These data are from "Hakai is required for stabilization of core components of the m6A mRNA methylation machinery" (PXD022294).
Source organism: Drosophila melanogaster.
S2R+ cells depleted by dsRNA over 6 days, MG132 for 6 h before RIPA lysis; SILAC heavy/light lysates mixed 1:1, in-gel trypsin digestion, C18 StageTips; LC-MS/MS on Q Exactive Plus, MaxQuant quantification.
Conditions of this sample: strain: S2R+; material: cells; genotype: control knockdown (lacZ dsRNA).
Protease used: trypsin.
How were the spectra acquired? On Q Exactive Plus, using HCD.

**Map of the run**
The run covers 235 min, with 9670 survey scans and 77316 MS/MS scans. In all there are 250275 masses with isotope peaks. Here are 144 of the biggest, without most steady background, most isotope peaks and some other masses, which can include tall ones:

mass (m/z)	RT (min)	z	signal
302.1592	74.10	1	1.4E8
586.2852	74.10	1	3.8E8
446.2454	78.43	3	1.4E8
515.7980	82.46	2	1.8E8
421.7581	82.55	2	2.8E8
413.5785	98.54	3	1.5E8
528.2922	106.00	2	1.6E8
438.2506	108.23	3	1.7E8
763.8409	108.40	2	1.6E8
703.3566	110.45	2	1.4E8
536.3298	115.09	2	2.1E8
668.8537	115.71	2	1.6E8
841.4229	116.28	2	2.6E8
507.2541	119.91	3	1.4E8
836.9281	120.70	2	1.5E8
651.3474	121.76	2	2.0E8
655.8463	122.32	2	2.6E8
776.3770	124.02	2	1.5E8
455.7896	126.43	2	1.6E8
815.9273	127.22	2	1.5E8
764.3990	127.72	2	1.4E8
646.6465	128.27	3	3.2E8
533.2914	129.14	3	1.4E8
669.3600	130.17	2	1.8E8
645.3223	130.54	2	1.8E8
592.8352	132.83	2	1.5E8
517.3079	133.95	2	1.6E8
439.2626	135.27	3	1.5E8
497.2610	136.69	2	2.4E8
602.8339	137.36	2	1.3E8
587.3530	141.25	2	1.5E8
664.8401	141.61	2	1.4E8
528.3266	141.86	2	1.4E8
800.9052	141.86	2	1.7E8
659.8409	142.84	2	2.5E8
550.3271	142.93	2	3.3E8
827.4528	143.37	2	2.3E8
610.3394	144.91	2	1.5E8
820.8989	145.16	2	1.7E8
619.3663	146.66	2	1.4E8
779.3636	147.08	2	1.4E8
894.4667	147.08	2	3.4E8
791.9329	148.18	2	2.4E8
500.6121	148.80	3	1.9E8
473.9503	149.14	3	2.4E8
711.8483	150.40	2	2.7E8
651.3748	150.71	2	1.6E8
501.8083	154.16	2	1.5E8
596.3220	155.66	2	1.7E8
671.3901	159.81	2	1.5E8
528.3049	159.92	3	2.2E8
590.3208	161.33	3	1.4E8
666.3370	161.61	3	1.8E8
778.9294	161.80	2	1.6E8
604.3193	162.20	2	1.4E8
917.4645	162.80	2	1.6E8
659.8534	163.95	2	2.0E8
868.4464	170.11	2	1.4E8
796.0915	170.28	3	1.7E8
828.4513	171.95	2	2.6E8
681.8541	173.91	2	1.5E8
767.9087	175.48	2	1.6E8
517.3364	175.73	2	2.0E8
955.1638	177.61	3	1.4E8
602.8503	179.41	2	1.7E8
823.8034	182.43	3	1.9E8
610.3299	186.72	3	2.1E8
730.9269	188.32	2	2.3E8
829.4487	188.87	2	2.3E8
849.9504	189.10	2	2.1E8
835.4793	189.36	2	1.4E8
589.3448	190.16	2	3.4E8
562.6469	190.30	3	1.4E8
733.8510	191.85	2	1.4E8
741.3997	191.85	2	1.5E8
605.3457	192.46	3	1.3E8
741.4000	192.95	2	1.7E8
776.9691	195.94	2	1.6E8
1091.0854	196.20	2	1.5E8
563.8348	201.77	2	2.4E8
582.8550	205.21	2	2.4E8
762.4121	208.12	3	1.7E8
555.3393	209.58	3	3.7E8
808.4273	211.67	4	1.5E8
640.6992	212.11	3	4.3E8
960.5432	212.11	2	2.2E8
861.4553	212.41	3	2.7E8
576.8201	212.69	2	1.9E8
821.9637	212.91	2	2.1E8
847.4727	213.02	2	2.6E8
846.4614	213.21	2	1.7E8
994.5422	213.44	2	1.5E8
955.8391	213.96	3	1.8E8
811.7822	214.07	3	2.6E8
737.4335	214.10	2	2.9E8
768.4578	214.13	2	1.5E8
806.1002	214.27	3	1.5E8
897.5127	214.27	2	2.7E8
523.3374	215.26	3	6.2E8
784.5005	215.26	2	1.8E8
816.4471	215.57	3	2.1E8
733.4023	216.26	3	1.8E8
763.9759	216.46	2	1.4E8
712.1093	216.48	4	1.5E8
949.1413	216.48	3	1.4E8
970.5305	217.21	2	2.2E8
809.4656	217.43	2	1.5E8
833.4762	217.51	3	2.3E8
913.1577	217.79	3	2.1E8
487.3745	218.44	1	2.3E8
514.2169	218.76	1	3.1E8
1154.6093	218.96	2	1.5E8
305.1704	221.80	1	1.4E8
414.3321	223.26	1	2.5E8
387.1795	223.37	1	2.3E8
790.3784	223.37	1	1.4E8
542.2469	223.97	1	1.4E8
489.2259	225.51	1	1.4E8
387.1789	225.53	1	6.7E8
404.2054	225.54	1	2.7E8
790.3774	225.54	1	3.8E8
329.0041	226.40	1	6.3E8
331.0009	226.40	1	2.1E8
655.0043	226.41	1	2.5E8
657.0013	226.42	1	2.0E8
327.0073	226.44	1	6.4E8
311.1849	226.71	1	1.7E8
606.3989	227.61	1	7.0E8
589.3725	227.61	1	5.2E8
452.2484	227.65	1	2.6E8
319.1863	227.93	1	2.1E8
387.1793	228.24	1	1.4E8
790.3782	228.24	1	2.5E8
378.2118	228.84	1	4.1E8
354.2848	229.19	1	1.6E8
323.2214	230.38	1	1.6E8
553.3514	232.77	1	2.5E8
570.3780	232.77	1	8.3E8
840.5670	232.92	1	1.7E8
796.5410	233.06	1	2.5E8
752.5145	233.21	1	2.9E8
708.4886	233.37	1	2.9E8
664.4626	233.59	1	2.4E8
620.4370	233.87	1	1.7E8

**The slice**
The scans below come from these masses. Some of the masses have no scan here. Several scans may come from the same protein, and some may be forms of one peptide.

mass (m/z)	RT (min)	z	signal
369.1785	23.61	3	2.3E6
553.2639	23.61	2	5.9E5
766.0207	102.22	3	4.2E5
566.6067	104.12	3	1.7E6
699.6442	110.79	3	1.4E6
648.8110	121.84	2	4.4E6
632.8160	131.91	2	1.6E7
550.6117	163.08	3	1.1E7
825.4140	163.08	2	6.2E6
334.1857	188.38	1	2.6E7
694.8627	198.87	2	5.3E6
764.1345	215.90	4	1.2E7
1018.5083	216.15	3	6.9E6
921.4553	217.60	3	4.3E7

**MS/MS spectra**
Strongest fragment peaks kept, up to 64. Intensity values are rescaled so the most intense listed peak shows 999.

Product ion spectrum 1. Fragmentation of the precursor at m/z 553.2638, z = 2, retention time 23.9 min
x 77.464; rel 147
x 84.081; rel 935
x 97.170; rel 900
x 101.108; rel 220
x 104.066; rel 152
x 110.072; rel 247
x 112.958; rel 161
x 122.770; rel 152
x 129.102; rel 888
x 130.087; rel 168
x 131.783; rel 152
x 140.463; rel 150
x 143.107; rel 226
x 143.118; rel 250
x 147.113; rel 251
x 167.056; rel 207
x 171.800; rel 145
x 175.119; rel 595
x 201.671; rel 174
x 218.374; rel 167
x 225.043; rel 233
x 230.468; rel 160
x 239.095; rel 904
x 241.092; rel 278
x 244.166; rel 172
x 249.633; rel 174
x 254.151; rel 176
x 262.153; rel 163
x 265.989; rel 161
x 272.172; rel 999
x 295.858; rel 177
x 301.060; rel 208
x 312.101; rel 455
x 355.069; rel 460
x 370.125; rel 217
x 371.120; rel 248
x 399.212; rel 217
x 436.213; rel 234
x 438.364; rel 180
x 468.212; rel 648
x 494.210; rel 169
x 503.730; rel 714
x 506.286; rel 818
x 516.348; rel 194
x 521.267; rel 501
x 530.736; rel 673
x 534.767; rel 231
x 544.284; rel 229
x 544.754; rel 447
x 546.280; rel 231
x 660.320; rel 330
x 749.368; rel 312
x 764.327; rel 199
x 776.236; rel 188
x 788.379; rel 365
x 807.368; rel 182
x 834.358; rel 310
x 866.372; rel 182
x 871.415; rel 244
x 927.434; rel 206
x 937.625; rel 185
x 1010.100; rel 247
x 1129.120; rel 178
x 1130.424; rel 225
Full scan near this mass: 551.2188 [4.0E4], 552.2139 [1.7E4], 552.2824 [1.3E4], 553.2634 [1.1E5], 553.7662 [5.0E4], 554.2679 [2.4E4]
Possible identities:
  VAM(+15.99)QNFSHR - 90%
  C(+125.05)KNEPHPR - 5%
The evidence is split between these peptides.
Protein: LD22662p (SNF4Agamma, Q9VDD2)
Ion assignments, assuming the first:
x 77.464; rel 147; id ?
x 84.081; rel 935; id ?
x 97.170; rel 900; id ?
x 101.108; rel 220; id ?
x 104.066; rel 152; id ?
x 110.072; rel 247; id imm H
x 112.958; rel 161; id ?
x 122.770; rel 152; id ?
x 129.102; rel 888; id ?
x 130.087; rel 168; id ?
x 131.783; rel 152; id ?
x 140.463; rel 150; id ?
x 143.107; rel 226; id ?
x 143.118; rel 250; id a(2)
x 147.113; rel 251; id ?
x 167.056; rel 207; id ?
x 171.800; rel 145; id ?
x 175.119; rel 595; id y(1)
x 201.671; rel 174; id ?
x 218.374; rel 167; id ?
x 225.043; rel 233; id ?
x 230.468; rel 160; id ?
x 239.095; rel 904; id ?
x 241.092; rel 278; id ?
x 244.166; rel 172; id ?
x 249.633; rel 174; id ?
x 254.151; rel 176; id b(3)-CH4SO
x 262.153; rel 163; id ?
x 265.989; rel 161; id ?
x 272.172; rel 999; id ?
x 295.858; rel 177; id ?
x 301.060; rel 208; id ?
x 312.101; rel 455; id ?
x 355.069; rel 460; id ?
x 370.125; rel 217; id ?
x 371.120; rel 248; id ?
x 399.212; rel 217; id y(3)
x 436.213; rel 234; id y(7)-CH4SO 2+
x 438.364; rel 180; id ?
x 468.212; rel 648; id y(7) 2+
x 494.210; rel 169; id ?
x 503.730; rel 714; id y(8) 2+
x 506.286; rel 818; id ?
x 516.348; rel 194; id ?
x 521.267; rel 501; id p-CH4SO 2+
x 530.736; rel 673; id ?
x 534.767; rel 231; id ?
x 544.284; rel 229; id ?
x 544.754; rel 447; id p-NH3 2+
x 546.280; rel 231; id y(4)
x 660.320; rel 330; id y(5)
x 749.368; rel 312; id ?
x 764.327; rel 199; id ?
x 776.236; rel 188; id ?
x 788.379; rel 365; id y(6)
x 807.368; rel 182; id ?
x 834.358; rel 310; id ?
x 866.372; rel 182; id ?
x 871.415; rel 244; id y(7)-CH4SO
x 927.434; rel 206; id ?
x 937.625; rel 185; id ?
x 1010.100; rel 247; id ?
x 1129.120; rel 178; id ?
x 1130.424; rel 225; id ?

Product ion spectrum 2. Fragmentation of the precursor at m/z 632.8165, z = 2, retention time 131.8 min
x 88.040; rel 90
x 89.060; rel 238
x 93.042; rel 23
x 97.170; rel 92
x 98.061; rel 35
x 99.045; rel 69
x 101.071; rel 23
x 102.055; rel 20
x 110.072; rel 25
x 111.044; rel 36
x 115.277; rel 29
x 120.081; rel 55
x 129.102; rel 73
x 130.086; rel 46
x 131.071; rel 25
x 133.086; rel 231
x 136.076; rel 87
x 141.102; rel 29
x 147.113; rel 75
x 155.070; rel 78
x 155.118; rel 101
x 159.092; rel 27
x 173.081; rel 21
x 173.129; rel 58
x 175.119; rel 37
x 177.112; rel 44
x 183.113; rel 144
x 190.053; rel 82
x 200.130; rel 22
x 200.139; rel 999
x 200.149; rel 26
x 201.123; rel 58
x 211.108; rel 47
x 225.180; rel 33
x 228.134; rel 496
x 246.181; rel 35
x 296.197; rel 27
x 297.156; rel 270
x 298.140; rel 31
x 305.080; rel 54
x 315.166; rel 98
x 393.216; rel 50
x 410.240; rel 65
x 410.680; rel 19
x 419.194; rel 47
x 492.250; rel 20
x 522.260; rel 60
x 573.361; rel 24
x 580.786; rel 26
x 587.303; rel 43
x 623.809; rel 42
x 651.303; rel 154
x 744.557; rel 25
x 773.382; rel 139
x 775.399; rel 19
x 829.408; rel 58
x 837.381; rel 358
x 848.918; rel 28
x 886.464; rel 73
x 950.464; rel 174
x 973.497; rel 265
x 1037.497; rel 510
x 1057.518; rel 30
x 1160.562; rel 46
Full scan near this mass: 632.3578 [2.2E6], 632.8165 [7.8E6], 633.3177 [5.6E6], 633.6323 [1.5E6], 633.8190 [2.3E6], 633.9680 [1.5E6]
Possible identities:
  NLSLWEEM(+15.99)VK - 99%
Protein: Bifunctional glutamate/proline--tRNA ligase (GluProRS, P28668)
Ion assignments:
x 88.040; rel 90; id ?
x 89.060; rel 238; id ?
x 93.042; rel 23; id ?
x 97.170; rel 92; id ?
x 98.061; rel 35; id ?
x 99.045; rel 69; id ?
x 101.071; rel 23; id ?
x 102.055; rel 20; id imm E
x 110.072; rel 25; id ?
x 111.044; rel 36; id ?
x 115.277; rel 29; id ?
x 120.081; rel 55; id ?
x 129.102; rel 73; id y(1)-H2O
x 130.086; rel 46; id y(1)-NH3
x 131.071; rel 25; id ?
x 133.086; rel 231; id ?
x 136.076; rel 87; id ?
x 141.102; rel 29; id ?
x 147.113; rel 75; id y(1)
x 155.070; rel 78; id ?
x 155.118; rel 101; id ?
x 159.092; rel 27; id imm W
x 173.081; rel 21; id ?
x 173.129; rel 58; id int LS-CO
x 175.119; rel 37; id ?
x 177.112; rel 44; id ?
x 183.113; rel 144; id int LS-H2O
x 190.053; rel 82; id ?
x 200.130; rel 22; id ?
x 200.139; rel 999; id a(2)
x 200.149; rel 26; id ?
x 201.123; rel 58; id int LS
x 211.108; rel 47; id b(2)-NH3
x 225.180; rel 33; id ?
x 228.134; rel 496; id b(2)
x 246.181; rel 35; id y(2)
x 296.197; rel 27; id ?
x 297.156; rel 270; id b(3)-H2O
x 298.140; rel 31; id b(3)-NH3
x 305.080; rel 54; id ?
x 315.166; rel 98; id b(3)
x 393.216; rel 50; id y(3)
x 410.240; rel 65; id b(4)-H2O
x 410.680; rel 19; id y(6)-NH3 2+
x 419.194; rel 47; id y(6) 2+
x 492.250; rel 20; id ?
x 522.260; rel 60; id y(4)
x 573.361; rel 24; id ?
x 580.786; rel 26; id ?
x 587.303; rel 43; id y(5)-CH4SO
x 623.809; rel 42; id p-H2O 2+
x 651.303; rel 154; id y(5)
x 744.557; rel 25; id ?
x 773.382; rel 139; id y(6)-CH4SO
x 775.399; rel 19; id ?
x 829.408; rel 58; id ?
x 837.381; rel 358; id y(6)
x 848.918; rel 28; id ?
x 886.464; rel 73; id y(7)-CH4SO
x 950.464; rel 174; id y(7)
x 973.497; rel 265; id y(8)-CH4SO
x 1037.497; rel 510; id y(8)
x 1057.518; rel 30; id ?
x 1160.562; rel 46; id ?

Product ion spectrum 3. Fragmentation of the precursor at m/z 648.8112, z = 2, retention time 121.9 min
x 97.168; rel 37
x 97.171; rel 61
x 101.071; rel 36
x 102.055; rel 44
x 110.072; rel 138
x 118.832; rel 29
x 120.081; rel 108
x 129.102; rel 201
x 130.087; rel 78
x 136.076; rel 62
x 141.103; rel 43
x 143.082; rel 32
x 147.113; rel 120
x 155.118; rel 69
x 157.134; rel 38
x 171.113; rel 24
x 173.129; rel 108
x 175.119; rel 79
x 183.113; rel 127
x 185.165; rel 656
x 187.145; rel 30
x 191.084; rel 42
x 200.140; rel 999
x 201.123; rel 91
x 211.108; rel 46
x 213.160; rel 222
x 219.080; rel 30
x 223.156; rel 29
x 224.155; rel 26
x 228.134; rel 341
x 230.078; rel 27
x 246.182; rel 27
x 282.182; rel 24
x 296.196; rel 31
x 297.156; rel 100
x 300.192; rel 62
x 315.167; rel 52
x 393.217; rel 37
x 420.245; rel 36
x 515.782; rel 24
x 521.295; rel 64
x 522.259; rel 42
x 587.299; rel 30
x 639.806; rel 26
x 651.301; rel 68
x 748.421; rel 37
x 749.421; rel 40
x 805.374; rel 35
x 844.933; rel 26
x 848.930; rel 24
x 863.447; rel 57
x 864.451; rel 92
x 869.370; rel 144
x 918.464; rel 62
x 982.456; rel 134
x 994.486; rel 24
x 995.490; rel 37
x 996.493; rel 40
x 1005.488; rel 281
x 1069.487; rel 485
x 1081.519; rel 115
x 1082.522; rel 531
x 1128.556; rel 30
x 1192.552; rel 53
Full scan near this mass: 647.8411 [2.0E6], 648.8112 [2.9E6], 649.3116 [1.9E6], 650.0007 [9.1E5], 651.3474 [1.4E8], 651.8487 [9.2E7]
Against scan 2, the neutral mass is about 31.99 Da heavier. Recurring here: that scan's b(2), b(3), y(1), y(2), y(3), y(4) and y(5). Shifted by that mass: that scan's y(6) to 869.370, y(7) to 982.456, y(8) to 1069.487.
Possible identities:
  NLSLW(+31.99)EEM(+15.99)VK - 90%
Protein: Bifunctional glutamate/proline--tRNA ligase (GluProRS, P28668)
Ion assignments:
x 97.168; rel 37; id ?
x 97.171; rel 61; id ?
x 101.071; rel 36; id ?
x 102.055; rel 44; id imm E
x 110.072; rel 138; id ?
x 118.832; rel 29; id ?
x 120.081; rel 108; id ?
x 129.102; rel 201; id y(1)-H2O
x 130.087; rel 78; id y(1)-NH3
x 136.076; rel 62; id ?
x 141.103; rel 43; id ?
x 143.082; rel 32; id ?
x 147.113; rel 120; id y(1)
x 155.118; rel 69; id ?
x 157.134; rel 38; id ?
x 171.113; rel 24; id ?
x 173.129; rel 108; id ?
x 175.119; rel 79; id ?
x 183.113; rel 127; id ?
x 185.165; rel 656; id ?
x 187.145; rel 30; id ?
x 191.084; rel 42; id ?
x 200.140; rel 999; id a(2)
x 201.123; rel 91; id ?
x 211.108; rel 46; id b(2)-NH3
x 213.160; rel 222; id ?
x 219.080; rel 30; id ?
x 223.156; rel 29; id ?
x 224.155; rel 26; id ?
x 228.134; rel 341; id b(2)
x 230.078; rel 27; id ?
x 246.182; rel 27; id y(2)
x 282.182; rel 24; id ?
x 296.196; rel 31; id ?
x 297.156; rel 100; id b(3)-H2O
x 300.192; rel 62; id ?
x 315.167; rel 52; id b(3)
x 393.217; rel 37; id y(3)
x 420.245; rel 36; id ?
x 515.782; rel 24; id ?
x 521.295; rel 64; id ?
x 522.259; rel 42; id y(4)
x 587.299; rel 30; id y(5)-CH4SO
x 639.806; rel 26; id p-H2O 2+
x 651.301; rel 68; id y(5)
x 748.421; rel 37; id ?
x 749.421; rel 40; id ?
x 805.374; rel 35; id y(6)-CH4SO
x 844.933; rel 26; id ?
x 848.930; rel 24; id ?
x 863.447; rel 57; id ?
x 864.451; rel 92; id ?
x 869.370; rel 144; id y(6)
x 918.464; rel 62; id y(7)-CH4SO
x 982.456; rel 134; id y(7)
x 994.486; rel 24; id ?
x 995.490; rel 37; id ?
x 996.493; rel 40; id ?
x 1005.488; rel 281; id y(8)-CH4SO
x 1069.487; rel 485; id y(8)
x 1081.519; rel 115; id ?
x 1082.522; rel 531; id ?
x 1128.556; rel 30; id ?
x 1192.552; rel 53; id ?

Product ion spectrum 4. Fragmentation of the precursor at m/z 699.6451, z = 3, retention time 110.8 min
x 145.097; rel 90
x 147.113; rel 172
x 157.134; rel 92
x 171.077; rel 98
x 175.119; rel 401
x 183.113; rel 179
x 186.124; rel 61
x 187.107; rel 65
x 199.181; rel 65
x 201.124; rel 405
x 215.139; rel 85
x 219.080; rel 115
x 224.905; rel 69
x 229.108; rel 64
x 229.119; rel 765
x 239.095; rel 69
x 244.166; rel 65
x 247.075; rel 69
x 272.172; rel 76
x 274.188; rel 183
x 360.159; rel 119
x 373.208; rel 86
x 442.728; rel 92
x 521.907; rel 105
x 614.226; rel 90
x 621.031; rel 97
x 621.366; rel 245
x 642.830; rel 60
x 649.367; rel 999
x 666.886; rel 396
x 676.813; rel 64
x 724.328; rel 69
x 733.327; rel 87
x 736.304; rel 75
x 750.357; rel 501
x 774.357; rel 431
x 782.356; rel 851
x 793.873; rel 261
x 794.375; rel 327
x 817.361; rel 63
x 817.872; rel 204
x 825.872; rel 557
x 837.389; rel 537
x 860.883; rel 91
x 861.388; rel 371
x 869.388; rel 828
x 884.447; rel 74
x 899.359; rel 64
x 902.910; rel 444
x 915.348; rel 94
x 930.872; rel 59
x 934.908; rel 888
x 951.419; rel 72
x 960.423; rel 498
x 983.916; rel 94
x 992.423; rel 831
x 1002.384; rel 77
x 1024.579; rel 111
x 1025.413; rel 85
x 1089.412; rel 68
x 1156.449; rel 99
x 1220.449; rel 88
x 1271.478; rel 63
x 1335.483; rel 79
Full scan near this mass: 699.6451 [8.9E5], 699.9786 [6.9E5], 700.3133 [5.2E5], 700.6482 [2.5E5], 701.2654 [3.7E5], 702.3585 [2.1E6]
Possible identities:
  IDMSSPNGC(+125.05)M(+15.99)RDPTIYR - 95%
Protein: Bifunctional glutamate/proline--tRNA ligase (GluProRS, P28668)
Ion assignments:
x 145.097; rel 90; id ?
x 147.113; rel 172; id ?
x 157.134; rel 92; id ?
x 171.077; rel 98; id ?
x 175.119; rel 401; id y(1)
x 183.113; rel 179; id ?
x 186.124; rel 61; id ?
x 187.107; rel 65; id ?
x 199.181; rel 65; id ?
x 201.124; rel 405; id a(2)
x 215.139; rel 85; id int TI
x 219.080; rel 115; id int MS
x 224.905; rel 69; id ?
x 229.108; rel 64; id ?
x 229.119; rel 765; id b(2)
x 239.095; rel 69; id ?
x 244.166; rel 65; id ?
x 247.075; rel 69; id int DM
x 272.172; rel 76; id ?
x 274.188; rel 183; id ?
x 360.159; rel 119; id b(3)
x 373.208; rel 86; id ?
x 442.728; rel 92; id ?
x 521.907; rel 105; id ?
x 614.226; rel 90; id ?
x 621.031; rel 97; id ?
x 621.366; rel 245; id ?
x 642.830; rel 60; id ?
x 649.367; rel 999; id y(5)
x 666.886; rel 396; id ?
x 676.813; rel 64; id y(10) 2+
x 724.328; rel 69; id ?
x 733.327; rel 87; id ?
x 736.304; rel 75; id ?
x 750.357; rel 501; id y(12)-CH4SO 2+
x 774.357; rel 431; id ?
x 782.356; rel 851; id y(12) 2+
x 793.873; rel 261; id y(13)-CH4SO 2+
x 794.375; rel 327; id y(13)-CH4SO 2+ M+1
x 817.361; rel 63; id y(13)-NH3 2+
x 817.872; rel 204; id ?
x 825.872; rel 557; id y(13) 2+
x 837.389; rel 537; id y(14)-CH4SO 2+
x 860.883; rel 91; id y(14)-NH3 2+
x 861.388; rel 371; id ?
x 869.388; rel 828; id y(14) 2+
x 884.447; rel 74; id ?
x 899.359; rel 64; id ?
x 902.910; rel 444; id y(15)-CH4SO 2+
x 915.348; rel 94; id ?
x 930.872; rel 59; id ?
x 934.908; rel 888; id y(15) 2+
x 951.419; rel 72; id ?
x 960.423; rel 498; id y(16)-CH4SO 2+
x 983.916; rel 94; id y(16)-NH3 2+
x 992.423; rel 831; id y(16) 2+
x 1002.384; rel 77; id ?
x 1024.579; rel 111; id ?
x 1025.413; rel 85; id ?
x 1089.412; rel 68; id ?
x 1156.449; rel 99; id ?
x 1220.449; rel 88; id ?
x 1271.478; rel 63; id ?
x 1335.483; rel 79; id ?

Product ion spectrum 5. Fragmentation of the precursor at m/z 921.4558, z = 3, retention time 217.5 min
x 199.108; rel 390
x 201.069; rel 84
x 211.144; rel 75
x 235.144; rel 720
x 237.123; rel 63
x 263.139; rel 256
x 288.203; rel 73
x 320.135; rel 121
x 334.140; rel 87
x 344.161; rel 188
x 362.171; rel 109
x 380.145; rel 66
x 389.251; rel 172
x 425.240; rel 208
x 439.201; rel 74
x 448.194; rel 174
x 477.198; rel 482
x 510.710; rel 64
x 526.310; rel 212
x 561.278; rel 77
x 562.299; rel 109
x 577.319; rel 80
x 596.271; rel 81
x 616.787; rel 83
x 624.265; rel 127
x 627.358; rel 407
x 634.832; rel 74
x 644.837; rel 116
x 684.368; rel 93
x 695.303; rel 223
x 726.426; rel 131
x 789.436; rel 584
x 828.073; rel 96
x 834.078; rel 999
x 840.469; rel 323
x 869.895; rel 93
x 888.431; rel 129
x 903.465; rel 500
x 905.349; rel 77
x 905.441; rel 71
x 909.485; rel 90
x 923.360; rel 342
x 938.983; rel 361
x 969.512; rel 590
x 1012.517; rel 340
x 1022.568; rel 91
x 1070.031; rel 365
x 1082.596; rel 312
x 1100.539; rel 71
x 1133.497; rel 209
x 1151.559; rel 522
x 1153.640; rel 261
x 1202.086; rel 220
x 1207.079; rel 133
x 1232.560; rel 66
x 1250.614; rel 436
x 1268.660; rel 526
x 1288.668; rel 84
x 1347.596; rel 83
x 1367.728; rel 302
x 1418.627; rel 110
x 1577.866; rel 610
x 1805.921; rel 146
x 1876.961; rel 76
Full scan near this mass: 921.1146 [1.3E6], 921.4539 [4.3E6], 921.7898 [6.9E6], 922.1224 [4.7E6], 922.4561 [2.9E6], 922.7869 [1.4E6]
Possible identities:
  VYPTYDFAC(+125.05)PIVDAIENVTHTLR - 99%
Protein: Bifunctional glutamate/proline--tRNA ligase (GluProRS, P28668)
Ion assignments:
x 199.108; rel 390; id int PT
x 201.069; rel 84; id ?
x 211.144; rel 75; id int PI
x 235.144; rel 720; id a(2)
x 237.123; rel 63; id ?
x 263.139; rel 256; id b(2)
x 288.203; rel 73; id y(2)
x 320.135; rel 121; id ?
x 334.140; rel 87; id int DFA
x 344.161; rel 188; id int YPT-H2O
x 362.171; rel 109; id int YPT
x 380.145; rel 66; id int TYD
x 389.251; rel 172; id y(3)
x 425.240; rel 208; id int PIVD
x 439.201; rel 74; id int C(+125.05)PI
x 448.194; rel 174; id ?
x 477.198; rel 482; id int PTYD
x 510.710; rel 64; id ?
x 526.310; rel 212; id y(4)
x 561.278; rel 77; id ?
x 562.299; rel 109; id ?
x 577.319; rel 80; id y(10) 2+
x 596.271; rel 81; id ?
x 616.787; rel 83; id ?
x 624.265; rel 127; id int PTYDF
x 627.358; rel 407; id y(5)
x 634.832; rel 74; id y(11) 2+
x 644.837; rel 116; id ?
x 684.368; rel 93; id y(12) 2+
x 695.303; rel 223; id int PTYDFA
x 726.426; rel 131; id y(6)
x 789.436; rel 584; id y(14) 2+
x 828.073; rel 96; id ?
x 834.078; rel 999; id y(21) 3+
x 840.469; rel 323; id y(7)
x 869.895; rel 93; id ?
x 888.431; rel 129; id y(22) 3+
x 903.465; rel 500; id y(15) 2+
x 905.349; rel 77; id ?
x 905.441; rel 71; id ?
x 909.485; rel 90; id ?
x 923.360; rel 342; id ?
x 938.983; rel 361; id y(16) 2+
x 969.512; rel 590; id y(8)
x 1012.517; rel 340; id y(17) 2+
x 1022.568; rel 91; id ?
x 1070.031; rel 365; id y(18) 2+
x 1082.596; rel 312; id y(9)
x 1100.539; rel 71; id ?
x 1133.497; rel 209; id ?
x 1151.559; rel 522; id y(19) 2+
x 1153.640; rel 261; id y(10)
x 1202.086; rel 220; id y(20) 2+
x 1207.079; rel 133; id ?
x 1232.560; rel 66; id ?
x 1250.614; rel 436; id y(21) 2+
x 1268.660; rel 526; id y(11)
x 1288.668; rel 84; id ?
x 1347.596; rel 83; id ?
x 1367.728; rel 302; id y(12)
x 1418.627; rel 110; id ?
x 1577.866; rel 610; id y(14)
x 1805.921; rel 146; id y(15)
x 1876.961; rel 76; id y(16)

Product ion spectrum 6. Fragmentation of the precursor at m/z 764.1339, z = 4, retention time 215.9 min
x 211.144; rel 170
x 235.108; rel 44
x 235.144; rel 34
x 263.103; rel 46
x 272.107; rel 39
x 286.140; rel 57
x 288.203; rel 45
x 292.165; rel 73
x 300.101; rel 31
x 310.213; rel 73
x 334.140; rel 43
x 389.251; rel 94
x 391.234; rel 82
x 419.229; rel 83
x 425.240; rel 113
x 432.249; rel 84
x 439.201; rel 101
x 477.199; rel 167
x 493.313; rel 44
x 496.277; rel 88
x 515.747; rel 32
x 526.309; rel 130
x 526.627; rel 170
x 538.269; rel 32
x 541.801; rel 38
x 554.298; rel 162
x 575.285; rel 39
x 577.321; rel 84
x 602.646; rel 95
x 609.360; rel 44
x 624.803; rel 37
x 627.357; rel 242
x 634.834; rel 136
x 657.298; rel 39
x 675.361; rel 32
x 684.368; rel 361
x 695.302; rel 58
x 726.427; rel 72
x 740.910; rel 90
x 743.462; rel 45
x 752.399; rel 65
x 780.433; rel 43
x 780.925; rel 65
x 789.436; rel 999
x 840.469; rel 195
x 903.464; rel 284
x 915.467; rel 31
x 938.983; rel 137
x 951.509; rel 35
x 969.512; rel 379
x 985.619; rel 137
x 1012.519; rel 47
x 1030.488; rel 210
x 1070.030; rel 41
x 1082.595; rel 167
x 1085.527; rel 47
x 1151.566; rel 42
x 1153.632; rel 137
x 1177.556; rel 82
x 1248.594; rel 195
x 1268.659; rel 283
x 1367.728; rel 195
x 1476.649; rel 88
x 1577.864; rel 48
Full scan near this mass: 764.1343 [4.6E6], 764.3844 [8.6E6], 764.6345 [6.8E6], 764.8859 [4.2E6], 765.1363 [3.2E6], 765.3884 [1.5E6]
Relative to scan 5, the neutral mass is about 291.16 Da heavier. Recurring here: that scan's y(12) 2+, y(14), y(14) 2+, y(15) 2+, y(16) 2+, y(17) 2+, y(18) 2+ and y(19) 2+. Shifted by that mass: that scan's b(2) to 554.298 (b(4) here).
Possible identities:
  YKVYPTYDFAC(+125.05)PIVDAIENVTHTLR - 99%
Protein: Bifunctional glutamate/proline--tRNA ligase (GluProRS, P28668)
Ion assignments:
x 211.144; rel 170; id int PI
x 235.108; rel 44; id int DF-CO
x 235.144; rel 34; id ?
x 263.103; rel 46; id int DF
x 272.107; rel 39; id int AC(+125.05)-CO
x 286.140; rel 57; id int VDA
x 288.203; rel 45; id y(2)
x 292.165; rel 73; id b(2)
x 300.101; rel 31; id int AC(+125.05)
x 310.213; rel 73; id int PIV
x 334.140; rel 43; id int DFA
x 389.251; rel 94; id y(3)
x 391.234; rel 82; id b(3)
x 419.229; rel 83; id ?
x 425.240; rel 113; id int PIVD
x 432.249; rel 84; id ?
x 439.201; rel 101; id int C(+125.05)PI
x 477.199; rel 167; id int PTYD
x 493.313; rel 44; id ?
x 496.277; rel 88; id int PIVDA
x 515.747; rel 32; id b(8) 2+
x 526.309; rel 130; id y(4)
x 526.627; rel 170; id y(14) 3+
x 538.269; rel 32; id int C(+125.05)PIV
x 541.801; rel 38; id y(9) 2+
x 554.298; rel 162; id b(4)
x 575.285; rel 39; id ?
x 577.321; rel 84; id y(10) 2+
x 602.646; rel 95; id y(15) 3+
x 609.360; rel 44; id int PIVDAI
x 624.803; rel 37; id b(10) 2+
x 627.357; rel 242; id y(5)
x 634.834; rel 136; id y(11) 2+
x 657.298; rel 39; id ?
x 675.361; rel 32; id y(12)-H2O 2+
x 684.368; rel 361; id y(12) 2+
x 695.302; rel 58; id int PTYDFA
x 726.427; rel 72; id y(6)
x 740.910; rel 90; id y(13) 2+
x 743.462; rel 45; id ?
x 752.399; rel 65; id b(6)
x 780.433; rel 43; id y(14)-H2O 2+
x 780.925; rel 65; id y(14)-NH3 2+
x 789.436; rel 999; id y(14) 2+
x 840.469; rel 195; id y(7)
x 903.464; rel 284; id y(15) 2+
x 915.467; rel 31; id b(7)
x 938.983; rel 137; id y(16) 2+
x 951.509; rel 35; id y(8)-H2O
x 969.512; rel 379; id y(8)
x 985.619; rel 137; id ?
x 1012.519; rel 47; id y(17) 2+
x 1030.488; rel 210; id b(8)
x 1070.030; rel 41; id y(18) 2+
x 1082.595; rel 167; id y(9)
x 1085.527; rel 47; id ?
x 1151.566; rel 42; id y(19) 2+
x 1153.632; rel 137; id y(10)
x 1177.556; rel 82; id b(9)
x 1248.594; rel 195; id b(10)
x 1268.659; rel 283; id y(11)
x 1367.728; rel 195; id y(12)
x 1476.649; rel 88; id b(11)
x 1577.864; rel 48; id y(14)

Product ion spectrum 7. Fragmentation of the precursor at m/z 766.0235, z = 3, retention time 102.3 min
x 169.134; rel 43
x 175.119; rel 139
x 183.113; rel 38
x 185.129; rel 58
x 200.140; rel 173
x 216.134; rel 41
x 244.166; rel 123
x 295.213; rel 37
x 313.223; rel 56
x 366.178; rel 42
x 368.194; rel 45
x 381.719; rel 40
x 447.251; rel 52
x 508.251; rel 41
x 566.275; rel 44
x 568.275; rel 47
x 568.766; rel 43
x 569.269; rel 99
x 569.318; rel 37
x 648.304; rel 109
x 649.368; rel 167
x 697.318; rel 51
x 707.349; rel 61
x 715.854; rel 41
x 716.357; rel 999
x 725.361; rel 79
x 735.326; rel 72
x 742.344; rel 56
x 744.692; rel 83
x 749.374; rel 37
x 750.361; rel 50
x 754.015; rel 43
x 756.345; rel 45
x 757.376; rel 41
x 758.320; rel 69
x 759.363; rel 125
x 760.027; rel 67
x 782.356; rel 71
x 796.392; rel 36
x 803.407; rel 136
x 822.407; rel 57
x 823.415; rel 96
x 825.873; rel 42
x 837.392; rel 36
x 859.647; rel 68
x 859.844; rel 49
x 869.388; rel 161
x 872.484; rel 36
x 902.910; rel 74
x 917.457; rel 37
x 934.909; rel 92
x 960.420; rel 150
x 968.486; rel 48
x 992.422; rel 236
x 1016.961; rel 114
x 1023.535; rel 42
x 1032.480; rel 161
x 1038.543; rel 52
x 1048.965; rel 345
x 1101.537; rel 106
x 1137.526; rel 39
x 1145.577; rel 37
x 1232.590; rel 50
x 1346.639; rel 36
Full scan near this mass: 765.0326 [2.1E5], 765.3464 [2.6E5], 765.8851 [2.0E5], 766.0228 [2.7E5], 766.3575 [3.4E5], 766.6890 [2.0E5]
Relative to scan 4, this peptide measures about 199.14 Da heavier. Shared peaks include scan 4's y(1), y(5), y(12) 2+, y(13) 2+, y(14) 2+, y(15) 2+ and y(16) 2+.
Possible identities:
  AKIDMSSPNGC(+125.05)M(+15.99)RDPTIYR - 99%
Protein: Bifunctional glutamate/proline--tRNA ligase (GluProRS, P28668)
Ion assignments:
x 169.134; rel 43; id ?
x 175.119; rel 139; id y(1)
x 183.113; rel 38; id b(2)-NH3
x 185.129; rel 58; id ?
x 200.140; rel 173; id b(2)
x 216.134; rel 41; id ?
x 244.166; rel 123; id ?
x 295.213; rel 37; id b(3)-H2O
x 313.223; rel 56; id b(3)
x 366.178; rel 42; id ?
x 368.194; rel 45; id ?
x 381.719; rel 40; id ?
x 447.251; rel 52; id ?
x 508.251; rel 41; id ?
x 566.275; rel 44; id ?
x 568.275; rel 47; id ?
x 568.766; rel 43; id ?
x 569.269; rel 99; id ?
x 569.318; rel 37; id ?
x 648.304; rel 109; id y(9) 2+
x 649.368; rel 167; id y(5)
x 697.318; rel 51; id ?
x 707.349; rel 61; id ?
x 715.854; rel 41; id ?
x 716.357; rel 999; id ?
x 725.361; rel 79; id ?
x 735.326; rel 72; id ?
x 742.344; rel 56; id y(18) 3+
x 744.692; rel 83; id p-CH4SO 3+
x 749.374; rel 37; id ?
x 750.361; rel 50; id y(12)-CH4SO 2+
x 754.015; rel 43; id ?
x 756.345; rel 45; id ?
x 757.376; rel 41; id ?
x 758.320; rel 69; id b(13)-NH3 2+
x 759.363; rel 125; id ?
x 760.027; rel 67; id ?
x 782.356; rel 71; id y(12) 2+
x 796.392; rel 36; id ?
x 803.407; rel 136; id ?
x 822.407; rel 57; id ?
x 823.415; rel 96; id ?
x 825.873; rel 42; id y(13) 2+
x 837.392; rel 36; id y(14)-CH4SO 2+
x 859.647; rel 68; id ?
x 859.844; rel 49; id ?
x 869.388; rel 161; id y(14) 2+
x 872.484; rel 36; id ?
x 902.910; rel 74; id y(15)-CH4SO 2+
x 917.457; rel 37; id ?
x 934.909; rel 92; id y(15) 2+
x 960.420; rel 150; id y(16)-CH4SO 2+
x 968.486; rel 48; id ?
x 992.422; rel 236; id y(16) 2+
x 1016.961; rel 114; id y(17)-CH4SO 2+
x 1023.535; rel 42; id ?
x 1032.480; rel 161; id ?
x 1038.543; rel 52; id ?
x 1048.965; rel 345; id y(17) 2+
x 1101.537; rel 106; id ?
x 1137.526; rel 39; id ?
x 1145.577; rel 37; id ?
x 1232.590; rel 50; id ?
x 1346.639; rel 36; id ?
Probably mixed in: AINSLDNPM(+15.99)ADVVR (2+, m/z 765.88): b(2) 185.129, y(7) 803.407, y(8) 917.457, y(9) 1032.480, y(11) 1232.590, y(12) 1346.639

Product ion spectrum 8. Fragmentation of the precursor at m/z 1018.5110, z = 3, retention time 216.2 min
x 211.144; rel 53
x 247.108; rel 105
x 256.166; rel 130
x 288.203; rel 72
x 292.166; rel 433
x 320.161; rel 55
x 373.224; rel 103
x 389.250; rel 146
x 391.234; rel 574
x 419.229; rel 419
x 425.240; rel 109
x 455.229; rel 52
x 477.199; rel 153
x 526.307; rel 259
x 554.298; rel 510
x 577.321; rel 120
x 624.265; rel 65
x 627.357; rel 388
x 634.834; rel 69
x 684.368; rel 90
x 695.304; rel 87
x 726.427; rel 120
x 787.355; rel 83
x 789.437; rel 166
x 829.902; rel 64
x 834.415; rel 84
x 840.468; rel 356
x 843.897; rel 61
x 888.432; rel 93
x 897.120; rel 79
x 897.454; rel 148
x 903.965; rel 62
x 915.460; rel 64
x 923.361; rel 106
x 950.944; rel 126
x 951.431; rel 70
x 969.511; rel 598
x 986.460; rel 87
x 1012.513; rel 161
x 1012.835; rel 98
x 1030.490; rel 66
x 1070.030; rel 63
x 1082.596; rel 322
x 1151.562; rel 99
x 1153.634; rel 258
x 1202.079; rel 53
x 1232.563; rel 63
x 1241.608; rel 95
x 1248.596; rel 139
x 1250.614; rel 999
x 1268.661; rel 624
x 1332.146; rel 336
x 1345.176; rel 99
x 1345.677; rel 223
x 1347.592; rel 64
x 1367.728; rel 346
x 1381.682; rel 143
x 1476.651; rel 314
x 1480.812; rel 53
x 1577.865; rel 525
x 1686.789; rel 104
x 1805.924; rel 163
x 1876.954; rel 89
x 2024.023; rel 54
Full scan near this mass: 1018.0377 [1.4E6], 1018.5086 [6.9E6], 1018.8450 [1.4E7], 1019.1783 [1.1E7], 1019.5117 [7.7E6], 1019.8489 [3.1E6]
Same neutral mass as scan 6, in a different charge state and at about the same time. The peaks in common include scan 6's y(11) 2+, y(12), y(12) 2+, y(14), y(14) 2+, y(17) 2+, y(18) 2+ and y(19) 2+.
Possible identities:
  YKVYPTYDFAC(+125.05)PIVDAIENVTHTLR - 99%
Protein: Bifunctional glutamate/proline--tRNA ligase (GluProRS, P28668)
Ion assignments:
x 211.144; rel 53; id int PI
x 247.108; rel 105; id ?
x 256.166; rel 130; id ?
x 288.203; rel 72; id y(2)
x 292.166; rel 433; id b(2)
x 320.161; rel 55; id ?
x 373.224; rel 103; id b(3)-H2O
x 389.250; rel 146; id y(3)
x 391.234; rel 574; id b(3)
x 419.229; rel 419; id ?
x 425.240; rel 109; id int PIVD
x 455.229; rel 52; id ?
x 477.199; rel 153; id int PTYD
x 526.307; rel 259; id y(4)
x 554.298; rel 510; id b(4)
x 577.321; rel 120; id y(10) 2+
x 624.265; rel 65; id int PTYDF
x 627.357; rel 388; id y(5)
x 634.834; rel 69; id y(11) 2+
x 684.368; rel 90; id y(12) 2+
x 695.304; rel 87; id int PTYDFA
x 726.427; rel 120; id y(6)
x 787.355; rel 83; id b(12) 2+
x 789.437; rel 166; id y(14) 2+
x 829.902; rel 64; id ?
x 834.415; rel 84; id ?
x 840.468; rel 356; id y(7)
x 843.897; rel 61; id b(13) 2+
x 888.432; rel 93; id y(22) 3+
x 897.120; rel 79; id ?
x 897.454; rel 148; id b(7)-H2O
x 903.965; rel 62; id ?
x 915.460; rel 64; id b(7)
x 923.361; rel 106; id ?
x 950.944; rel 126; id b(15) 2+
x 951.431; rel 70; id ?
x 969.511; rel 598; id y(8)
x 986.460; rel 87; id b(16) 2+
x 1012.513; rel 161; id y(17) 2+
x 1012.835; rel 98; id p-NH3 3+
x 1030.490; rel 66; id b(8)
x 1070.030; rel 63; id y(18) 2+
x 1082.596; rel 322; id y(9)
x 1151.562; rel 99; id y(19) 2+
x 1153.634; rel 258; id y(10)
x 1202.079; rel 53; id y(20) 2+
x 1232.563; rel 63; id ?
x 1241.608; rel 95; id y(21)-H2O 2+
x 1248.596; rel 139; id b(10)
x 1250.614; rel 999; id y(21) 2+
x 1268.661; rel 624; id y(11)
x 1332.146; rel 336; id y(22) 2+
x 1345.176; rel 99; id ?
x 1345.677; rel 223; id ?
x 1347.592; rel 64; id ?
x 1367.728; rel 346; id y(12)
x 1381.682; rel 143; id y(23) 2+
x 1476.651; rel 314; id b(11)
x 1480.812; rel 53; id y(13)
x 1577.865; rel 525; id y(14)
x 1686.789; rel 104; id b(13)
x 1805.924; rel 163; id y(15)
x 1876.954; rel 89; id y(16)
x 2024.023; rel 54; id y(17)

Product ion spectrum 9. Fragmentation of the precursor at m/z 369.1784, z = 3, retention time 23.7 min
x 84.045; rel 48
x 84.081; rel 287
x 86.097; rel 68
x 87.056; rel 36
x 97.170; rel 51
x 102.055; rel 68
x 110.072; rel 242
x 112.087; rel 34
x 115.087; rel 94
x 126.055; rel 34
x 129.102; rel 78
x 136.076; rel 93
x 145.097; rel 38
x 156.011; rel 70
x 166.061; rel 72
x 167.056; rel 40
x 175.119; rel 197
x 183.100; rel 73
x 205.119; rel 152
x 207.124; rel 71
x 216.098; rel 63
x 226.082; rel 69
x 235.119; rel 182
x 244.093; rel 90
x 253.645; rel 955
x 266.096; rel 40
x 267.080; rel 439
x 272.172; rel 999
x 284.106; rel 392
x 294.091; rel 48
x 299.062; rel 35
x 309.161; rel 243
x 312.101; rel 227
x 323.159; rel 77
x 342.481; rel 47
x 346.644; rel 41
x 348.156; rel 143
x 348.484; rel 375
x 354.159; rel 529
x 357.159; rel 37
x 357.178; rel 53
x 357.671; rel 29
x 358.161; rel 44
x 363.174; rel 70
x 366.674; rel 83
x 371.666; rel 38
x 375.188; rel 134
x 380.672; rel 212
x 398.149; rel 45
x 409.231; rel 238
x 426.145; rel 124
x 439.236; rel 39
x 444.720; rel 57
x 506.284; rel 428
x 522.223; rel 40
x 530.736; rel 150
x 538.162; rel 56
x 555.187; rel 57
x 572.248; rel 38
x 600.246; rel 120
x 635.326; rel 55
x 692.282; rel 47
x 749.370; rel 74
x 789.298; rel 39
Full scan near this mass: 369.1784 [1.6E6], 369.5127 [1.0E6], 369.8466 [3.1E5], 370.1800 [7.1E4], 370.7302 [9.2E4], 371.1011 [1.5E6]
Possible identities:
  C(+125.05)KNEPHPR - 99%
Protein: Bifunctional glutamate/proline--tRNA ligase (GluProRS, P28668)
Ion assignments:
x 84.045; rel 48; id imm E-H2O
x 84.081; rel 287; id imm K-NH3
x 86.097; rel 68; id ?
x 87.056; rel 36; id imm N
x 97.170; rel 51; id ?
x 102.055; rel 68; id imm E
x 110.072; rel 242; id imm H
x 112.087; rel 34; id imm R-NH3
x 115.087; rel 94; id ?
x 126.055; rel 34; id ?
x 129.102; rel 78; id ?
x 136.076; rel 93; id ?
x 145.097; rel 38; id ?
x 156.011; rel 70; id ?
x 166.061; rel 72; id ?
x 167.056; rel 40; id ?
x 175.119; rel 197; id y(1)
x 183.100; rel 73; id ?
x 205.119; rel 152; id y(3) 2+
x 207.124; rel 71; id int PH-CO
x 216.098; rel 63; id int NE-CO
x 226.082; rel 69; id int NE-H2O
x 235.119; rel 182; id int PH
x 244.093; rel 90; id int NE
x 253.645; rel 955; id y(4) 2+
x 266.096; rel 40; id ?
x 267.080; rel 439; id ?
x 272.172; rel 999; id y(2)
x 284.106; rel 392; id ?
x 294.091; rel 48; id ?
x 299.062; rel 35; id ?
x 309.161; rel 243; id y(5)-H2O 2+
x 312.101; rel 227; id ?
x 323.159; rel 77; id ?
x 342.481; rel 47; id ?
x 346.644; rel 41; id ?
x 348.156; rel 143; id ?
x 348.484; rel 375; id ?
x 354.159; rel 529; id ?
x 357.159; rel 37; id b(2)
x 357.178; rel 53; id ?
x 357.671; rel 29; id ?
x 358.161; rel 44; id ?
x 363.174; rel 70; id p-H2O 3+
x 366.674; rel 83; id y(6)-NH3 2+
x 371.666; rel 38; id ?
x 375.188; rel 134; id y(6) 2+
x 380.672; rel 212; id ?
x 398.149; rel 45; id ?
x 409.231; rel 238; id y(3)
x 426.145; rel 124; id ?
x 439.236; rel 39; id y(7) 2+
x 444.720; rel 57; id ?
x 506.284; rel 428; id y(4)
x 522.223; rel 40; id ?
x 530.736; rel 150; id ?
x 538.162; rel 56; id ?
x 555.187; rel 57; id ?
x 572.248; rel 38; id a(4)
x 600.246; rel 120; id b(4)
x 635.326; rel 55; id y(5)
x 692.282; rel 47; id ?
x 749.370; rel 74; id y(6)
x 789.298; rel 39; id ?

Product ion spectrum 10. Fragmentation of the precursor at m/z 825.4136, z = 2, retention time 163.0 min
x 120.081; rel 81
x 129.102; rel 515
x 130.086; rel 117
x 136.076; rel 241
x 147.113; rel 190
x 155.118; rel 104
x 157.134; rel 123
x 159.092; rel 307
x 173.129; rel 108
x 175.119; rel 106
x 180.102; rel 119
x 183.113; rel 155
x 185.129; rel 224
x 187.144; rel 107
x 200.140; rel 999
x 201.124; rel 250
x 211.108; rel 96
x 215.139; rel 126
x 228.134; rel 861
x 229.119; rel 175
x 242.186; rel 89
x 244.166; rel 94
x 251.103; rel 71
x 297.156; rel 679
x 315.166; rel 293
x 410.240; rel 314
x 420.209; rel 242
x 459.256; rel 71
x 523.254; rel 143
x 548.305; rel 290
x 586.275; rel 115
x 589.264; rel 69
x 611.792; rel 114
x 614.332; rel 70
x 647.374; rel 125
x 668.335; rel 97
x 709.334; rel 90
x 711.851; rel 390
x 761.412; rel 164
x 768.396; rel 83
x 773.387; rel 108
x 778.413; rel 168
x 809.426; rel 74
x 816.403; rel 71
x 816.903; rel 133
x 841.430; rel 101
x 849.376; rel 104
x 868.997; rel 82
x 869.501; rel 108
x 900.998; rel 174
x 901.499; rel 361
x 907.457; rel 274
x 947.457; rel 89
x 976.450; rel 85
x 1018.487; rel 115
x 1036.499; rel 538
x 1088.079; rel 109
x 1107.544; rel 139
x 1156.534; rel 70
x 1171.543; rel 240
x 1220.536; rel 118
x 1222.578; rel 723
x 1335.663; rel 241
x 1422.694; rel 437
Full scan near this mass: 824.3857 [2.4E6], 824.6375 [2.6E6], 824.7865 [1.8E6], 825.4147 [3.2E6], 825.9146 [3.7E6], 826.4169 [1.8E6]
Relative to scan 2, the neutral mass is about 385.19 Da heavier. Shared peaks include that scan's b(2), b(3) and y(1). Moved by the same mass, divided by the ion's charge: scan 2's y(3) to 778.413 (y(7) here), y(4) to 907.457 (y(8) here), y(5) to 1036.499 (y(9) here), y(6) to 1222.578 (y(10) here), y(6) 2+ to 611.792 (y(10) 2+ here).
Possible identities:
  NLSLWEEMVKGSEK - 99%
Protein: Bifunctional glutamate/proline--tRNA ligase (GluProRS, P28668)
Ion assignments:
x 120.081; rel 81; id ?
x 129.102; rel 515; id y(1)-H2O
x 130.086; rel 117; id y(1)-NH3
x 136.076; rel 241; id ?
x 147.113; rel 190; id y(1)
x 155.118; rel 104; id ?
x 157.134; rel 123; id ?
x 159.092; rel 307; id imm W
x 173.129; rel 108; id int LS-CO
x 175.119; rel 106; id ?
x 180.102; rel 119; id ?
x 183.113; rel 155; id int LS-H2O
x 185.129; rel 224; id ?
x 187.144; rel 107; id ?
x 200.140; rel 999; id a(2)
x 201.124; rel 250; id int LS
x 211.108; rel 96; id b(2)-NH3
x 215.139; rel 126; id ?
x 228.134; rel 861; id b(2)
x 229.119; rel 175; id ?
x 242.186; rel 89; id ?
x 244.166; rel 94; id ?
x 251.103; rel 71; id ?
x 297.156; rel 679; id b(3)-H2O
x 315.166; rel 293; id b(3)
x 410.240; rel 314; id b(4)-H2O
x 420.209; rel 242; id y(4)
x 459.256; rel 71; id ?
x 523.254; rel 143; id ?
x 548.305; rel 290; id y(5)
x 586.275; rel 115; id ?
x 589.264; rel 69; id ?
x 611.792; rel 114; id y(10) 2+
x 614.332; rel 70; id b(5)
x 647.374; rel 125; id y(6)
x 668.335; rel 97; id y(11) 2+
x 709.334; rel 90; id ?
x 711.851; rel 390; id y(12) 2+
x 761.412; rel 164; id ?
x 768.396; rel 83; id y(13) 2+
x 773.387; rel 108; id ?
x 778.413; rel 168; id y(7)
x 809.426; rel 74; id ?
x 816.403; rel 71; id p-H2O 2+
x 816.903; rel 133; id p-NH3 2+
x 841.430; rel 101; id ?
x 849.376; rel 104; id ?
x 868.997; rel 82; id ?
x 869.501; rel 108; id ?
x 900.998; rel 174; id ?
x 901.499; rel 361; id ?
x 907.457; rel 274; id y(8)
x 947.457; rel 89; id ?
x 976.450; rel 85; id ?
x 1018.487; rel 115; id y(9)-H2O
x 1036.499; rel 538; id y(9)
x 1088.079; rel 109; id ?
x 1107.544; rel 139; id ?
x 1156.534; rel 70; id ?
x 1171.543; rel 240; id ?
x 1220.536; rel 118; id ?
x 1222.578; rel 723; id y(10)
x 1335.663; rel 241; id y(11)
x 1422.694; rel 437; id y(12)

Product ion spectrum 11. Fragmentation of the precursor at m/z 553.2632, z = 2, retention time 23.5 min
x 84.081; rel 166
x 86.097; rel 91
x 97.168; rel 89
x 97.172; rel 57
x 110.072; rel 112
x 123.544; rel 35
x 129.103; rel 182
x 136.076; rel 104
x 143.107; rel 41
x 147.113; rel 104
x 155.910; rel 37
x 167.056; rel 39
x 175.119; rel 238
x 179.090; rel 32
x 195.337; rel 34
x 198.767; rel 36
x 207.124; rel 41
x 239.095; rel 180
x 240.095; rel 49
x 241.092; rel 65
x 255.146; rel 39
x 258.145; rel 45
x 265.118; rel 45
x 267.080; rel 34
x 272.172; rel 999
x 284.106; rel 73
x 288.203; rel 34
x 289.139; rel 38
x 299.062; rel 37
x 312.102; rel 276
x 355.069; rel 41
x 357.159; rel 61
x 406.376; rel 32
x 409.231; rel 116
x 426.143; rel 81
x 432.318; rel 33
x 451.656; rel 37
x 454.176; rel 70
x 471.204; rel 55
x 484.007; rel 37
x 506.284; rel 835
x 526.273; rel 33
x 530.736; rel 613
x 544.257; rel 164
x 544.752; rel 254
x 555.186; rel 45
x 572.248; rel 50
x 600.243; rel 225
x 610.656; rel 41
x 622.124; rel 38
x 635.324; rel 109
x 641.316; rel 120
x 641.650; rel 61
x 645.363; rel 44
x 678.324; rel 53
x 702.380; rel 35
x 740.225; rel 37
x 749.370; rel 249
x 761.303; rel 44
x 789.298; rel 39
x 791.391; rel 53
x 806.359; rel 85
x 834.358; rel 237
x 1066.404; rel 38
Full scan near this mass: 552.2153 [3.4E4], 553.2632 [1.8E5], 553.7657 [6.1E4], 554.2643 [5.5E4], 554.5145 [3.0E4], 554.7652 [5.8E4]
Same neutral mass as scan 9, in a different charge state and at about the same time. Shared peaks include that scan's b(2), b(4), y(1), y(2), y(3), y(4), y(5) and y(6).
Possible identities:
  C(+125.05)KNEPHPR - 99%
Protein: Bifunctional glutamate/proline--tRNA ligase (GluProRS, P28668)
Ion assignments:
x 84.081; rel 166; id imm K-NH3
x 86.097; rel 91; id ?
x 97.168; rel 89; id ?
x 97.172; rel 57; id ?
x 110.072; rel 112; id imm H
x 123.544; rel 35; id ?
x 129.103; rel 182; id ?
x 136.076; rel 104; id ?
x 143.107; rel 41; id ?
x 147.113; rel 104; id ?
x 155.910; rel 37; id ?
x 167.056; rel 39; id ?
x 175.119; rel 238; id y(1)
x 179.090; rel 32; id ?
x 195.337; rel 34; id ?
x 198.767; rel 36; id ?
x 207.124; rel 41; id ?
x 239.095; rel 180; id ?
x 240.095; rel 49; id ?
x 241.092; rel 65; id ?
x 255.146; rel 39; id y(2)-NH3
x 258.145; rel 45; id ?
x 265.118; rel 45; id ?
x 267.080; rel 34; id ?
x 272.172; rel 999; id y(2)
x 284.106; rel 73; id ?
x 288.203; rel 34; id ?
x 289.139; rel 38; id ?
x 299.062; rel 37; id ?
x 312.102; rel 276; id ?
x 355.069; rel 41; id ?
x 357.159; rel 61; id b(2)
x 406.376; rel 32; id ?
x 409.231; rel 116; id y(3)
x 426.143; rel 81; id ?
x 432.318; rel 33; id ?
x 451.656; rel 37; id ?
x 454.176; rel 70; id b(3)-NH3
x 471.204; rel 55; id b(3)
x 484.007; rel 37; id ?
x 506.284; rel 835; id y(4)
x 526.273; rel 33; id ?
x 530.736; rel 613; id ?
x 544.257; rel 164; id p-H2O 2+
x 544.752; rel 254; id p-NH3 2+
x 555.186; rel 45; id ?
x 572.248; rel 50; id a(4)
x 600.243; rel 225; id b(4)
x 610.656; rel 41; id ?
x 622.124; rel 38; id ?
x 635.324; rel 109; id y(5)
x 641.316; rel 120; id ?
x 641.650; rel 61; id ?
x 645.363; rel 44; id ?
x 678.324; rel 53; id ?
x 702.380; rel 35; id ?
x 740.225; rel 37; id ?
x 749.370; rel 249; id y(6)
x 761.303; rel 44; id ?
x 789.298; rel 39; id ?
x 791.391; rel 53; id ?
x 806.359; rel 85; id a(6)
x 834.358; rel 237; id b(6)
x 1066.404; rel 38; id ?

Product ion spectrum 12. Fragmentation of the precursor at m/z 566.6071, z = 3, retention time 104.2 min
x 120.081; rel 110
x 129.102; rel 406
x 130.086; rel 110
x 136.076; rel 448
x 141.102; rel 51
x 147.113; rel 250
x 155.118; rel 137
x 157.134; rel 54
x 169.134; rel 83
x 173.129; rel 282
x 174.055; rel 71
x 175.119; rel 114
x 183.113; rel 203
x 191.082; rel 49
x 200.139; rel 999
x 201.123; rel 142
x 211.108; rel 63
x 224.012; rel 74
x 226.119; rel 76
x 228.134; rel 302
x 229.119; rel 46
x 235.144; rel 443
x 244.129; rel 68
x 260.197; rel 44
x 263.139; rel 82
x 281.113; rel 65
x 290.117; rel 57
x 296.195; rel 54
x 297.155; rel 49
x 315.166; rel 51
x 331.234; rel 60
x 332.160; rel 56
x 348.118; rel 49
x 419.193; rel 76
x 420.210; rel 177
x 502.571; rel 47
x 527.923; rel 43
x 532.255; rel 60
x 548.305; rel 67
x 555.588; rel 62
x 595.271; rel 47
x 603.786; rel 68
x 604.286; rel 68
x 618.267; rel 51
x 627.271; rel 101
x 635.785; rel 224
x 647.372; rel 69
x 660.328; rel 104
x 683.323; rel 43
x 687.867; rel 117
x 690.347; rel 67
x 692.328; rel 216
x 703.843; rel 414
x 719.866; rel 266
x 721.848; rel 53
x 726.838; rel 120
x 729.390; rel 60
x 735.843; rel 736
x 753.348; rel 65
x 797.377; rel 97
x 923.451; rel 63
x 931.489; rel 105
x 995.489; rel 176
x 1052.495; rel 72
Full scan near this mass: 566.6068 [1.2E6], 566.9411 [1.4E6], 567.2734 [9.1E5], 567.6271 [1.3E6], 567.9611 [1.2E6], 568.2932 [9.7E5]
Against scan 3, the neutral mass is about 401.19 Da heavier. Recurring here: scan 3's b(2), b(3) and y(1). Shifted by that mass: scan 3's y(2) to 647.372 (y(6) here), y(4) to 923.451 (y(8) here), y(5) to 1052.495 (y(9) here).
Possible identities:
  NLSLW(+31.99)EEM(+15.99)VKGSEK - 90%
Protein: Bifunctional glutamate/proline--tRNA ligase (GluProRS, P28668)
Ion assignments:
x 120.081; rel 110; id ?
x 129.102; rel 406; id y(1)-H2O
x 130.086; rel 110; id y(1)-NH3
x 136.076; rel 448; id ?
x 141.102; rel 51; id ?
x 147.113; rel 250; id y(1)
x 155.118; rel 137; id ?
x 157.134; rel 54; id ?
x 169.134; rel 83; id ?
x 173.129; rel 282; id int LS-CO
x 174.055; rel 71; id ?
x 175.119; rel 114; id ?
x 183.113; rel 203; id int LS-H2O
x 191.082; rel 49; id ?
x 200.139; rel 999; id a(2)
x 201.123; rel 142; id int LS
x 211.108; rel 63; id b(2)-NH3
x 224.012; rel 74; id ?
x 226.119; rel 76; id ?
x 228.134; rel 302; id b(2)
x 229.119; rel 46; id ?
x 235.144; rel 443; id ?
x 244.129; rel 68; id ?
x 260.197; rel 44; id ?
x 263.139; rel 82; id ?
x 281.113; rel 65; id ?
x 290.117; rel 57; id ?
x 296.195; rel 54; id ?
x 297.155; rel 49; id b(3)-H2O
x 315.166; rel 51; id b(3)
x 331.234; rel 60; id ?
x 332.160; rel 56; id int LW(+31.99)
x 348.118; rel 49; id int W(+31.99)E
x 419.193; rel 76; id int SLW(+31.99)
x 420.210; rel 177; id y(4)
x 502.571; rel 47; id ?
x 527.923; rel 43; id ?
x 532.255; rel 60; id ?
x 548.305; rel 67; id y(5)
x 555.588; rel 62; id ?
x 595.271; rel 47; id ?
x 603.786; rel 68; id y(10)-CH4SO 2+
x 604.286; rel 68; id y(10)-CH4SO 2+ M+1
x 618.267; rel 51; id ?
x 627.271; rel 101; id y(10)-NH3 2+
x 635.785; rel 224; id y(10) 2+
x 647.372; rel 69; id y(6)
x 660.328; rel 104; id y(11)-CH4SO 2+
x 683.323; rel 43; id y(11)-H2O 2+
x 687.867; rel 117; id ?
x 690.347; rel 67; id ?
x 692.328; rel 216; id y(11) 2+
x 703.843; rel 414; id y(12)-CH4SO 2+
x 719.866; rel 266; id ?
x 721.848; rel 53; id ?
x 726.838; rel 120; id y(12)-H2O 2+
x 729.390; rel 60; id ?
x 735.843; rel 736; id y(12) 2+
x 753.348; rel 65; id ?
x 797.377; rel 97; id ?
x 923.451; rel 63; id y(8)
x 931.489; rel 105; id ?
x 995.489; rel 176; id ?
x 1052.495; rel 72; id y(9)

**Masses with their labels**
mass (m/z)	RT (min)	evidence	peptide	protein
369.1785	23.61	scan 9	C(+125.05)KNEPHPR	GluProRS
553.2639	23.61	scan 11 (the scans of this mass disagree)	C(+125.05)KNEPHPR	GluProRS
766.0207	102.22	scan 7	AKIDMSSPNGC(+125.05)M(+15.99)RDPTIYR	GluProRS
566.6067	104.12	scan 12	NLSLW(+31.99)EEM(+15.99)VKGSEK	GluProRS
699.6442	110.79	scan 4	IDMSSPNGC(+125.05)M(+15.99)RDPTIYR	GluProRS
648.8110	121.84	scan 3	NLSLW(+31.99)EEM(+15.99)VK	GluProRS
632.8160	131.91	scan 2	NLSLWEEM(+15.99)VK	GluProRS
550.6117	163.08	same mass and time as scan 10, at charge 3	NLSLWEEMVKGSEK	GluProRS
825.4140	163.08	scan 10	NLSLWEEMVKGSEK	GluProRS
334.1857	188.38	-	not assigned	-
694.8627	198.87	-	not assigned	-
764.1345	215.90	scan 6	YKVYPTYDFAC(+125.05)PIVDAIENVTHTLR	GluProRS
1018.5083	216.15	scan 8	YKVYPTYDFAC(+125.05)PIVDAIENVTHTLR	GluProRS
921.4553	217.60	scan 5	VYPTYDFAC(+125.05)PIVDAIENVTHTLR	GluProRS

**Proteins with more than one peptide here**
- Scans 2, 3, 4, 5, 6, 7, 8, 9, 10, 11 and 12: 7 peptides of Bifunctional glutamate/proline--tRNA ligase (GluProRS, P28668). These scans cover residues 325-338, 346-372 and 377-401 of its 1714 residues.